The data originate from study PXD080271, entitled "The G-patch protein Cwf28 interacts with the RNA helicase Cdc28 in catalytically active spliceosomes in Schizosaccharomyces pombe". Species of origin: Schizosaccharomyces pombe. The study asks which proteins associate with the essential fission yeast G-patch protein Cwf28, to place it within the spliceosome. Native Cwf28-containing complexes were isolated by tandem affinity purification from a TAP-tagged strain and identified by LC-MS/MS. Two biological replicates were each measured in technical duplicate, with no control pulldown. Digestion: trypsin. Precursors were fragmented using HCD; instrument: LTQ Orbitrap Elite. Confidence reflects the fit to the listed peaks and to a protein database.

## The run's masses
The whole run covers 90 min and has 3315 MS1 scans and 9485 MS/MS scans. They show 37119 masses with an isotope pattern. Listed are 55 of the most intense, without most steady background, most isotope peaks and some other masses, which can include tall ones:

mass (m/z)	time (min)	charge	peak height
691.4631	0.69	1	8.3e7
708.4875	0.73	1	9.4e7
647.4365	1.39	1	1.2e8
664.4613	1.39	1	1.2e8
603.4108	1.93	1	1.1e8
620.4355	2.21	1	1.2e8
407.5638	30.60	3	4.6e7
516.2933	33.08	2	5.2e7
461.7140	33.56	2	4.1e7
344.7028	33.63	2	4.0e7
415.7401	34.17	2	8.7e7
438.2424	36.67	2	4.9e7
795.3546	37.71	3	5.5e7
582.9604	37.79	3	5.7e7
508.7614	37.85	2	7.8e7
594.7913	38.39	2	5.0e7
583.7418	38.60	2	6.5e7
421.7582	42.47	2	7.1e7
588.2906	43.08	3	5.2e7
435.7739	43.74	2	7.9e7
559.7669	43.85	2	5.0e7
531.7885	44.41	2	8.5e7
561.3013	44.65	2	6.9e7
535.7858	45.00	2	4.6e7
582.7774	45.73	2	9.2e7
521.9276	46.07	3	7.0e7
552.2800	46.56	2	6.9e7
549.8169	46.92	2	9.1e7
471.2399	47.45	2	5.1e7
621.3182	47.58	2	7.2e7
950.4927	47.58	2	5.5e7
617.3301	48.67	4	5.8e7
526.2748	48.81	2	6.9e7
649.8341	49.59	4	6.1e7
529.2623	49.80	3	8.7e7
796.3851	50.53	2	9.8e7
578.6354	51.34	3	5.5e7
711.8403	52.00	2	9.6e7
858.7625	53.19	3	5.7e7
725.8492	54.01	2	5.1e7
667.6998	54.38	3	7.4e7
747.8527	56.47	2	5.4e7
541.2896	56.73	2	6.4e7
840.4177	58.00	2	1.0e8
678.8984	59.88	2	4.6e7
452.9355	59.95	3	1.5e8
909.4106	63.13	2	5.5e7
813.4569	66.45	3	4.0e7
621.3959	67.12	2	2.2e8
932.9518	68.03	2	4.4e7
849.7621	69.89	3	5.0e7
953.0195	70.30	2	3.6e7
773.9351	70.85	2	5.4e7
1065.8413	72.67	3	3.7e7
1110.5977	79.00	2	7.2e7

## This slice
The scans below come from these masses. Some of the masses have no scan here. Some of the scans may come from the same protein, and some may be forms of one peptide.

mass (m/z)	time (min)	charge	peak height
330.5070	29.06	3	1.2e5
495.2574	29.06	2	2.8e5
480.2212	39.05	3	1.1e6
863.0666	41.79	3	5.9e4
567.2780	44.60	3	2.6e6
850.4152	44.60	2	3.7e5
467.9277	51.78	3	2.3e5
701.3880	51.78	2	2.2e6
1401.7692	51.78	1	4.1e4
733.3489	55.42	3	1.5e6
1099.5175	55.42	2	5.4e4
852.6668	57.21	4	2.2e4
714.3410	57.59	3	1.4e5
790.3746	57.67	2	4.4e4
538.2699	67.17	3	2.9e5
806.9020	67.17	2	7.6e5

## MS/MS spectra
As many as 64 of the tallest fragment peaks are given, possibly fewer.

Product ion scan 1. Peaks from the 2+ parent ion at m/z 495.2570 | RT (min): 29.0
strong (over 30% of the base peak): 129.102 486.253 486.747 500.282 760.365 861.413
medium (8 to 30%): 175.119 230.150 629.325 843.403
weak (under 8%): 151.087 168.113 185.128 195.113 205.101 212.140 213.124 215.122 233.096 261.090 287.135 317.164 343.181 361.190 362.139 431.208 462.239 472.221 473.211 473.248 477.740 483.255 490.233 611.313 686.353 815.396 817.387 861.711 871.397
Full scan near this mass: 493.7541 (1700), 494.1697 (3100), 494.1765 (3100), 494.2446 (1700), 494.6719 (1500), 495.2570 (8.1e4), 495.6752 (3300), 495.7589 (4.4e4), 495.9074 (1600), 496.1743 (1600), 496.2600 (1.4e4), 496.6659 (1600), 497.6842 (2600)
Peak annotations: 175.119 (y_1), 500.282 (y_4), 629.325 (y_5), 760.365 (y_6), 861.413 (y_7), 431.208 (y_7++), 230.150 (b_2), 361.190 (b_3), 490.233 (b_4), 686.353 (b_6), 815.396 (b_7), 287.135 (y_2-NH3), 483.255 (y_4-NH3), 611.313 (y_5-H2O), 843.403 (y_7-H2O), 212.140 (b_2-H2O), 213.124 (b_2-NH3), 343.181 (b_3-H2O), 472.221 (b_4-H2O), 473.211 (b_4-NH3), 462.239 (a_4), 486.253 (p-H2O++), 486.747 (p-NH3++), 205.101 (int. TM-CO), 233.096 (int. TM), 261.090 (int. ME), 362.139 (int. TME)
Peptide call: KTMEPVER
P(correct): 99%
Lower-ranked matches: none found

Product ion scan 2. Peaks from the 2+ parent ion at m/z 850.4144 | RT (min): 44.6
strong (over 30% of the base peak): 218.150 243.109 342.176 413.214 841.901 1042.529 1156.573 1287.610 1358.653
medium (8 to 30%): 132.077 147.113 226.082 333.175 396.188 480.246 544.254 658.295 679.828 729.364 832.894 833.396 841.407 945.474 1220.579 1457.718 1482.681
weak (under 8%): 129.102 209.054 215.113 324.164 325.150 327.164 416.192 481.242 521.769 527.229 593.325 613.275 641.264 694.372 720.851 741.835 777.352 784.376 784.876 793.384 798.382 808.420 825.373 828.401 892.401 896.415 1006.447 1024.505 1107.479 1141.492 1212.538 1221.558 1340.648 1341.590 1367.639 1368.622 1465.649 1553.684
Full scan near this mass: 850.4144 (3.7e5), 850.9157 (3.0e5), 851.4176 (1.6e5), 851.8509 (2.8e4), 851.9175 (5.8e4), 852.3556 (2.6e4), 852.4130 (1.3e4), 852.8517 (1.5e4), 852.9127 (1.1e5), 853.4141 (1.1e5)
Peak annotations: 147.113 (y_1), 218.150 (y_2), 333.175 (y_3), 480.246 (y_4), 593.325 (y_5), 694.372 (y_6), 808.420 (y_7), 945.474 (y_8), 1042.529 (y_9), 521.769 (y_9++), 1156.573 (y_10), 1287.610 (y_11), 1358.653 (y_12), 679.828 (y_12++), 1457.718 (y_13), 729.364 (y_13++), 793.384 (y_14++), 243.109 (b_2), 342.176 (b_3), 413.214 (b_4), 544.254 (b_5), 658.295 (b_6), 892.401 (b_8), 1006.447 (b_9), 1107.479 (b_10), 1220.579 (b_11), 1367.639 (b_12), 1482.681 (b_13), 741.835 (b_13++), 777.352 (b_14++), 129.102 (y_1-H2O), 1024.505 (y_9-H2O), 1340.648 (y_12-H2O), 720.851 (y_13-NH3++), 784.376 (y_14-H2O++), 784.876 (y_14-NH3++), 226.082 (b_2-NH3), 324.164 (b_3-H2O), 325.150 (b_3-NH3), 396.188 (b_4-NH3), 527.229 (b_5-NH3), 641.264 (b_6-NH3), 1465.649 (b_13-NH3), 215.113 (a_2), 841.407 (p-H2O++), 841.901 (p-NH3++)
Peptide call: NQVAMNPHNTIFDAK
P(correct): 99%
Lower-ranked matches: none found

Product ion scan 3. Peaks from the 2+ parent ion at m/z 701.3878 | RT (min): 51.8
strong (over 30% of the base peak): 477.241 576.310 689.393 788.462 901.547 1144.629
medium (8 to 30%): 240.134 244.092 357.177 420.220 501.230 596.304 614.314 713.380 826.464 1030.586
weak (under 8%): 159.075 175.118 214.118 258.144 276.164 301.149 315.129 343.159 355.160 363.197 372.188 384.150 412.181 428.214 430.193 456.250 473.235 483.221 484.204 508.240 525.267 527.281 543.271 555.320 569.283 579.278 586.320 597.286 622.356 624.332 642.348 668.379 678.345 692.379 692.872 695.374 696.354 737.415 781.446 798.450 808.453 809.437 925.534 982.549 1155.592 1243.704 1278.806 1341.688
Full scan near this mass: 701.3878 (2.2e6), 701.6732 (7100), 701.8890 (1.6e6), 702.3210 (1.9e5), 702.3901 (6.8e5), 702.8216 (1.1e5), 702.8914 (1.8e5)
Peak annotations: 175.118 (y_1), 276.164 (y_2), 363.197 (y_3), 420.220 (y_4), 477.241 (y_5), 576.310 (y_6), 689.393 (y_7), 788.462 (y_8), 901.547 (y_9), 1030.586 (y_10), 1144.629 (y_11), 1243.704 (y_12), 622.356 (y_12++), 159.075 (b_2), 258.144 (b_3), 372.188 (b_4), 501.230 (b_5), 614.314 (b_6), 713.380 (b_7), 826.464 (b_8), 925.534 (b_9), 982.549 (b_10), 240.134 (b_3-H2O), 355.160 (b_4-NH3), 483.221 (b_5-H2O), 484.204 (b_5-NH3), 596.304 (b_6-H2O), 597.286 (b_6-NH3), 695.374 (b_7-H2O), 696.354 (b_7-NH3), 808.453 (b_8-H2O), 809.437 (b_8-NH3), 473.235 (a_5), 586.320 (a_6), 692.379 (p-H2O++), 692.872 (p-NH3++), 214.118 (int. VN), 244.092 (int. NE), 301.149 (int. SVN), 343.159 (int. VNE), 357.177 (int. NEI), 430.193 (int. SVNE)
Peptide call: ASVNEIVLVGGSTR
P(correct): 99%
Lower-ranked matches: none found

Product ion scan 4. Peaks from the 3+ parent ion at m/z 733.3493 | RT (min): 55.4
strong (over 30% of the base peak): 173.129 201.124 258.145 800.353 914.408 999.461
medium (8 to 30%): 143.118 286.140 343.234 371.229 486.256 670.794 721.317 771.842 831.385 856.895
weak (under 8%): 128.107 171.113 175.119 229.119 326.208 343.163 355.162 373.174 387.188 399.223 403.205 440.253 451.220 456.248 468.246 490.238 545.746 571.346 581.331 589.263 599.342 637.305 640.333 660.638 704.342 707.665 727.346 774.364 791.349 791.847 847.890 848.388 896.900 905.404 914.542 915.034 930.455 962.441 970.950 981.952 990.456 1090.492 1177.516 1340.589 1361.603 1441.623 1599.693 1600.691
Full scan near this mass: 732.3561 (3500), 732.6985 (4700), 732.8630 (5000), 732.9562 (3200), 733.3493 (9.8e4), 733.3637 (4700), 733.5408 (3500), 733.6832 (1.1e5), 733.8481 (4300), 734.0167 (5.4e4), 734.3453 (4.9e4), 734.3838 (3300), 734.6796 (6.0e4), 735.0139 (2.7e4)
Peak annotations: 175.119 (y_1), 403.205 (y_3), 490.238 (y_4), 637.305 (y_5), 774.364 (y_6), 831.385 (y_7), 930.455 (y_8), 1090.492 (y_9), 545.746 (y_9++), 1177.516 (y_10), 589.263 (y_10++), 1340.589 (y_11), 670.794 (y_11++), 1441.623 (y_12), 721.317 (y_12++), 771.842 (y_13++), 1599.693 (y_14), 800.353 (y_14++), 856.895 (y_15++), 914.408 (y_16++), 970.950 (y_17++), 999.461 (y_18++), 704.342 (y_19+++), 201.124 (b_2), 258.145 (b_3), 371.229 (b_4), 486.256 (b_5), 599.342 (b_6), 791.349 (y_14-H2O++), 847.890 (y_15-H2O++), 848.388 (y_15-NH3++), 905.404 (y_16-H2O++), 962.441 (y_17-NH3++), 990.456 (y_18-H2O++), 468.246 (b_5-H2O), 581.331 (b_6-H2O), 173.129 (a_2), 343.234 (a_4), 571.346 (a_6), 727.346 (p-H2O+++), 143.118 (int. IG-CO), 171.113 (int. IG), 229.119 (int. ID), 286.140 (int. GID), 387.188 (int. DLGT), 399.223 (int. IGID), 791.847 (y_14-H2O++ isotope), 1600.691 (y_14 isotope)
Peptide call: SIGIDLGTTYSC(cam)VGHFSNNR
P(correct): 99%
Lower-ranked matches: none found

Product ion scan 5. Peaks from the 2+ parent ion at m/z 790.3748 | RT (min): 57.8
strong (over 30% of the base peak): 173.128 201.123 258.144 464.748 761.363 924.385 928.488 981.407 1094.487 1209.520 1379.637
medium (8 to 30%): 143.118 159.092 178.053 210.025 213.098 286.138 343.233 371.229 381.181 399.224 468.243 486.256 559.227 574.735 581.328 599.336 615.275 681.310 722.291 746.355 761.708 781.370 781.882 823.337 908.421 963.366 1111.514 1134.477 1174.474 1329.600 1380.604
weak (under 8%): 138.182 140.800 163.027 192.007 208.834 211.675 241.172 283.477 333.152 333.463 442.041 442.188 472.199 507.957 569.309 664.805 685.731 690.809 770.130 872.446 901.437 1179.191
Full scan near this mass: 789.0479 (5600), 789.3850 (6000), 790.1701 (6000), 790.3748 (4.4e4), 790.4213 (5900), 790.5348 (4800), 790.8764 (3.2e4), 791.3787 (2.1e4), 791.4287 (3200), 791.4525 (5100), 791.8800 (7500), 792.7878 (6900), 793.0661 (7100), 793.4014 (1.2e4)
Compared with scan 4, this peptide measures about 618.29 Da lighter. The peaks in common include that scan's b_2, b_3, b_4, b_5 and b_6. Moved by the same mass: scan 4's y_7 to 213.098 (y_2 here), y_9 to 472.199 (y_4 here), y_10 to 559.227 (y_5 here), y_11 to 722.291 (y_6 here), y_12 to 823.337 (y_7 here).
Peak annotations: 213.098 (y_2), 472.199 (y_4), 559.227 (y_5), 722.291 (y_6), 823.337 (y_7), 924.385 (y_8), 981.407 (y_9), 1094.487 (y_10), 1209.520 (y_11), 1379.637 (y_13), 201.123 (b_2), 258.144 (b_3), 371.229 (b_4), 486.256 (b_5), 599.336 (b_6), 681.310 (y_13-H2O++), 468.243 (b_5-H2O), 581.328 (b_6-H2O), 173.128 (a_2), 343.233 (a_4), 781.370 (p-H2O++), 286.138 (int. GID), 399.224 (int. IGID)
Peptide call: SIGIDLGTTYSC(cam)VGH
P(correct): 99%
Lower-ranked matches: none found

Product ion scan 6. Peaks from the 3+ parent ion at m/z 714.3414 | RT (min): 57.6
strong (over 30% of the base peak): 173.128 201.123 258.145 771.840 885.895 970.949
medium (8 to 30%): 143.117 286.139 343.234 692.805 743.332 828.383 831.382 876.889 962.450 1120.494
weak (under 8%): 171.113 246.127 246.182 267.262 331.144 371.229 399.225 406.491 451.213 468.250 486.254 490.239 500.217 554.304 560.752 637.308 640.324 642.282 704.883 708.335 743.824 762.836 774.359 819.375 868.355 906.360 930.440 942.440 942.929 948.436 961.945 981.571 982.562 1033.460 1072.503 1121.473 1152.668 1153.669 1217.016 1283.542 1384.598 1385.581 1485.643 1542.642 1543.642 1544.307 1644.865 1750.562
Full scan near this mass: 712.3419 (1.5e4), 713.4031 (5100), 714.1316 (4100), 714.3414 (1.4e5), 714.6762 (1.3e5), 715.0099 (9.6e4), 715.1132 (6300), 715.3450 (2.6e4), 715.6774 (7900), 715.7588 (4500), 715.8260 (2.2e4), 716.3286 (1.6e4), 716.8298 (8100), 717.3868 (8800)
Compared with scan 4, the neutral mass is about 57.02 Da lighter. Shared peaks include that scan's b_3, b_4, b_5, y_4, y_5, y_6, y_7 and y_8. Moved by the same mass, divided by the ion's charge: scan 4's y_9 to 1033.460, y_10 to 1120.494, y_10++ to 560.752, y_11 to 1283.542, y_11++ to 642.282.
Peak annotations: 490.239 (y_4), 637.308 (y_5), 774.359 (y_6), 831.382 (y_7), 930.440 (y_8), 1033.460 (y_9), 1120.494 (y_10), 560.752 (y_10++), 1283.542 (y_11), 642.282 (y_11++), 1384.598 (y_12), 692.805 (y_12++), 1485.643 (y_13), 743.332 (y_13++), 771.840 (y_14++), 828.383 (y_15++), 885.895 (y_16++), 942.440 (y_17++), 970.949 (y_18++), 201.123 (b_2), 258.145 (b_3), 371.229 (b_4), 486.254 (b_5), 762.836 (y_14-H2O++), 819.375 (y_15-H2O++), 876.889 (y_16-H2O++), 961.945 (y_18-H2O++), 962.450 (y_18-NH3++), 468.250 (b_5-H2O), 173.128 (a_2), 343.234 (a_4), 708.335 (p-H2O+++), 143.117 (int. IG-CO), 171.113 (int. IG), 286.139 (int. GID), 399.225 (int. IGID)
Peptide call: SIGIDLGTTYSCVGHFSNNR
P(correct): 99%
Lower-ranked matches: none found

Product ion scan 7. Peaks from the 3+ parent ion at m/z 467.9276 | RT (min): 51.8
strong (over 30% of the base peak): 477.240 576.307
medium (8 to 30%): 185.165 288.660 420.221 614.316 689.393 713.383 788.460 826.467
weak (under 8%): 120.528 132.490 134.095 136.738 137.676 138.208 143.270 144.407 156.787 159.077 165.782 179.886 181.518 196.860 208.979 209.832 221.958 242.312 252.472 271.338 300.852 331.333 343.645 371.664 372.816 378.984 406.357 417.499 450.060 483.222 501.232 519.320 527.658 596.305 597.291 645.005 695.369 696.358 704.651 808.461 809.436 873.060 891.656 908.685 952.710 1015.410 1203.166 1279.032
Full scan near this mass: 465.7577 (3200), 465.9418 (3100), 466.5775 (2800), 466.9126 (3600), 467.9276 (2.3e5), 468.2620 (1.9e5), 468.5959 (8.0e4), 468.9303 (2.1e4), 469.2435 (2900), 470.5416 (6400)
The same neutral mass as scan 3, in a different charge state and at about the same time. Recurring here: that scan's b_6, b_7, b_8, y_4, y_5, y_6, y_7 and y_8.
Peak annotations: 420.221 (y_4), 477.240 (y_5), 576.307 (y_6), 288.660 (y_6++), 689.393 (y_7), 788.460 (y_8), 159.077 (b_2), 501.232 (b_5), 614.316 (b_6), 713.383 (b_7), 826.467 (b_8), 483.222 (b_5-H2O), 596.305 (b_6-H2O), 597.291 (b_6-NH3), 695.369 (b_7-H2O), 696.358 (b_7-NH3), 808.461 (b_8-H2O), 809.436 (b_8-NH3)
Peptide call: ASVNEIVLVGGSTR
P(correct): 99%
Lower-ranked matches: none found

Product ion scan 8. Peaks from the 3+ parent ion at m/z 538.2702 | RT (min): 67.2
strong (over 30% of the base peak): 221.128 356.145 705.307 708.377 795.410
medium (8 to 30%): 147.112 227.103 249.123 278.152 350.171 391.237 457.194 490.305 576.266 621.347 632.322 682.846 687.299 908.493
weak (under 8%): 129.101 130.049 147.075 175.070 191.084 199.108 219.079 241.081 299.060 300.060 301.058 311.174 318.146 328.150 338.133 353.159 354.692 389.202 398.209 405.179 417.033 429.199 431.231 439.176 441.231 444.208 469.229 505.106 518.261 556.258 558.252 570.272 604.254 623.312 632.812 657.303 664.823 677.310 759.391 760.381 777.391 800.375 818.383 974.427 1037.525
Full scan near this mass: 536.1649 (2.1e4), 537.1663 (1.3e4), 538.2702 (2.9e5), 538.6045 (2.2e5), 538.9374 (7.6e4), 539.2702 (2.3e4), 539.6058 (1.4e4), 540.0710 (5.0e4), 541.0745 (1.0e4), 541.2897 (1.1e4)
Peak annotations: 147.112 (y_1), 278.152 (y_2), 391.237 (y_3), 490.305 (y_4), 621.347 (y_5), 311.174 (y_5++), 708.377 (y_6), 354.692 (y_6++), 795.410 (y_7), 398.209 (y_7++), 908.493 (y_8), 632.322 (y_11++), 682.846 (y_12++), 249.123 (b_2), 350.171 (b_3), 576.266 (b_5), 705.307 (b_6), 129.101 (y_1-H2O), 389.202 (y_7-H2O++), 623.312 (y_11-H2O++), 558.252 (b_5-H2O), 687.299 (b_6-H2O), 800.375 (b_7-H2O), 221.128 (a_2), 677.310 (a_6), 147.075 (int. SS-CO), 175.070 (int. SS), 191.084 (int. SM-CO), 199.108 (int. TP), 219.079 (int. SM), 227.103 (int. PE), 318.146 (int. SMV), 328.150 (int. TPE), 338.133 (int. PEE-H2O), 356.145 (int. PEE), 405.179 (int. SSMV), 431.231 (int. SMVL), 457.194 (int. TPEE), 469.229 (int. PEEI), 556.258 (int. PEEIS)
Peptide call: TFTPEEISSMVLMK
P(correct): 99%
Lower-ranked matches: none found

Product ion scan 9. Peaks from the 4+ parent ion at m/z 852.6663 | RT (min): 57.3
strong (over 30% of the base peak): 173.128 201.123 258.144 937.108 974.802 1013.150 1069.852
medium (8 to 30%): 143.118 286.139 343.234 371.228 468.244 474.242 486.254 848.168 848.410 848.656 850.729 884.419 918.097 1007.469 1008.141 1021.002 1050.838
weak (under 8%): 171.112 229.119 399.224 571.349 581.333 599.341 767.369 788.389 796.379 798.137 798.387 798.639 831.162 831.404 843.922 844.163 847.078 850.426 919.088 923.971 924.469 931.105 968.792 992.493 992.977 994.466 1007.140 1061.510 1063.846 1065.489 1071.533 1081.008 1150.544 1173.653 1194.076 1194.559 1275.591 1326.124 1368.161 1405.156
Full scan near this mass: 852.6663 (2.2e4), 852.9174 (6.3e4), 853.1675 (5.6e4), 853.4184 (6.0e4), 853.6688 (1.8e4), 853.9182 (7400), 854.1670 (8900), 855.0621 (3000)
Compared with scan 4, this peptide measures about 1209.61 Da heavier. Recurring here: that scan's b_2, b_3, b_4, b_5 and b_6. Moved by the same mass, divided by the ion's charge: scan 4's y_9++ to 1150.544 (y_20++ here), y_10++ to 1194.076 (y_21++ here), y_11++ to 1275.591 (y_22++ here), y_12++ to 1326.124 (y_23++ here), y_14++ to 1405.156 (y_25++ here).
Peak annotations: 474.242 (y_4), 850.426 (y_15++), 923.971 (y_16++), 992.493 (y_17++), 1021.002 (y_18++), 1150.544 (y_20++), 767.369 (y_20+++), 1194.076 (y_21++), 796.379 (y_21+++), 1275.591 (y_22++), 850.729 (y_22+++), 1326.124 (y_23++), 884.419 (y_23+++), 918.097 (y_24+++), 1405.156 (y_25++), 937.108 (y_25+++), 974.802 (y_26+++), 1013.150 (y_27+++), 1050.838 (y_28+++), 1069.852 (y_29+++), 201.123 (b_2), 258.144 (b_3), 371.228 (b_4), 486.254 (b_5), 599.341 (b_6), 798.387 (y_14-NH3++), 468.244 (b_5-H2O), 581.333 (b_6-H2O), 173.128 (a_2), 343.234 (a_4), 571.349 (a_6), 848.168 (p-H2O++++), 848.410 (p-NH3++++), 143.118 (int. IG-CO), 171.112 (int. IG), 229.119 (int. ID), 286.139 (int. GID), 399.224 (int. IGID), 848.656 (p-NH3++++ isotope), 924.469 (y_16++ isotope)
Peptide call: SIGIDLGTTYSC(cam)VGHFSNNRVEIIANDQGNR
P(correct): 99%
Lower-ranked matches: none found

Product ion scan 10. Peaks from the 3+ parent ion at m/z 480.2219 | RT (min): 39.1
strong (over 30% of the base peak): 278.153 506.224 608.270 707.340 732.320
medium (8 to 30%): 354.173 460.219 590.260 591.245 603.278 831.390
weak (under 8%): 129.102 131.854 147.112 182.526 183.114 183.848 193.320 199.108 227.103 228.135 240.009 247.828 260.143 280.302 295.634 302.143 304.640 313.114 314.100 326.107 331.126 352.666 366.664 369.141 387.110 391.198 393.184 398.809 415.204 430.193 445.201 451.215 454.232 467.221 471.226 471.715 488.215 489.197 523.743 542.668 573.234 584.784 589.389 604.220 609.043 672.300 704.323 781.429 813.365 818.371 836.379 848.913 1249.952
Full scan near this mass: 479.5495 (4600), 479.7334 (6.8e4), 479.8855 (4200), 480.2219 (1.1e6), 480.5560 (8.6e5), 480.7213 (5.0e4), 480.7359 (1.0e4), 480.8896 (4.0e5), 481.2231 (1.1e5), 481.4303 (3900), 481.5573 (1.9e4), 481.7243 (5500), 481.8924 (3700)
Peak annotations: 147.112 (y_1), 278.153 (y_2), 393.184 (y_3), 608.270 (y_5), 304.640 (y_5++), 707.340 (y_6), 354.173 (y_6++), 836.379 (y_7), 467.221 (y_8++), 391.198 (b_3), 506.224 (b_4), 603.278 (b_5), 302.143 (b_5++), 732.320 (b_6), 366.664 (b_6++), 831.390 (b_7), 523.743 (b_9++), 129.102 (y_1-H2O), 260.143 (y_2-H2O), 590.260 (y_5-H2O), 591.245 (y_5-NH3), 295.634 (y_5-H2O++), 818.371 (y_7-H2O), 488.215 (b_4-H2O), 489.197 (b_4-NH3), 471.226 (b_8-H2O++), 471.715 (b_8-NH3++), 704.323 (a_6), 199.108 (int. PE-CO), 227.103 (int. PE), 228.135 (int. VQ), 313.114 (int. QSD-H2O), 331.126 (int. QSD), 430.193 (int. VQSD), 454.232 (int. PEVQ)
Peptide call: KFDDPEVQSDMK
P(correct): 99%
Lower-ranked matches: none found

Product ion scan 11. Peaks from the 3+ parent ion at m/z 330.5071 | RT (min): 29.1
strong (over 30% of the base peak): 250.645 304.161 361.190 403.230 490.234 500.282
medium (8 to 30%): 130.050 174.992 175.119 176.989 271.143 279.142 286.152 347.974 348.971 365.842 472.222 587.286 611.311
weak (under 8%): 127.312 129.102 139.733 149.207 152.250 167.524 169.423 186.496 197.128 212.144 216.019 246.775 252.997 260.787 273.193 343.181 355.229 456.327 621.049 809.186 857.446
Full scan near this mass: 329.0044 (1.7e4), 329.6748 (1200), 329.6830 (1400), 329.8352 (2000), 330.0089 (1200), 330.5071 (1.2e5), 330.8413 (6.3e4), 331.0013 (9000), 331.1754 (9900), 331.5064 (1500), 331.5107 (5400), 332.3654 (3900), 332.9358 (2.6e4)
The same neutral mass as scan 1, in a different charge state and at about the same time. Recurring here: scan 1's b_3, b_4, y_1 and y_4.
Peak annotations: 175.119 (y_1), 304.161 (y_2), 403.230 (y_3), 500.282 (y_4), 250.645 (y_4++), 361.190 (b_3), 490.234 (b_4), 587.286 (b_5), 286.152 (y_2-H2O), 611.311 (y_5-H2O), 343.181 (b_3-H2O), 472.222 (b_4-H2O), 197.128 (int. PV)
Peptide call: KTMEPVER
P(correct): 99%
Lower-ranked matches: none found

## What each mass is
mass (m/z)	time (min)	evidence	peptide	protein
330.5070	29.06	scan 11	KTMEPVER	ssa2
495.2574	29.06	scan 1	KTMEPVER	ssa2
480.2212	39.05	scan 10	KFDDPEVQSDMK	ssa2
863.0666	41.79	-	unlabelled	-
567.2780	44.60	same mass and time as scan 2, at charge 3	NQVAMNPHNTIFDAK	ssa2 (or a close relative)
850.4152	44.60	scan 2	NQVAMNPHNTIFDAK	ssa2 (or a close relative)
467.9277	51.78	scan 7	ASVNEIVLVGGSTR	ssa2
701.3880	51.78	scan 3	ASVNEIVLVGGSTR	ssa2
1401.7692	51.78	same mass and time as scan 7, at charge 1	ASVNEIVLVGGSTR	ssa2
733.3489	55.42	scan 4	SIGIDLGTTYSC(cam)VGHFSNNR	ssa2 (or a close relative)
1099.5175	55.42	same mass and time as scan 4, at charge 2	SIGIDLGTTYSC(cam)VGHFSNNR	ssa2 (or a close relative)
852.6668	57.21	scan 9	SIGIDLGTTYSC(cam)VGHFSNNRVEIIANDQGNR	ssa2 (or a close relative)
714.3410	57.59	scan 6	SIGIDLGTTYSCVGHFSNNR	ssa2 (or a close relative)
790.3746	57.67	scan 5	SIGIDLGTTYSC(cam)VGH	ssa2 (or a close relative)
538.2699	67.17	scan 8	TFTPEEISSMVLMK	ssa2
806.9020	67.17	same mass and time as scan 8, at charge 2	TFTPEEISSMVLMK	ssa2

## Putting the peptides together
- Scans 1, 2, 3, 4, 5, 6, 7, 8, 9, 10 and 11: 8 peptides of Probable heat shock protein ssa2 (ssa2, O59855). These scans cover residues 4-34, 55-69, 75-86, 111-124, 310-317 and 327-340 of its 647 residues. 4 of the peptides could also come from a close relative.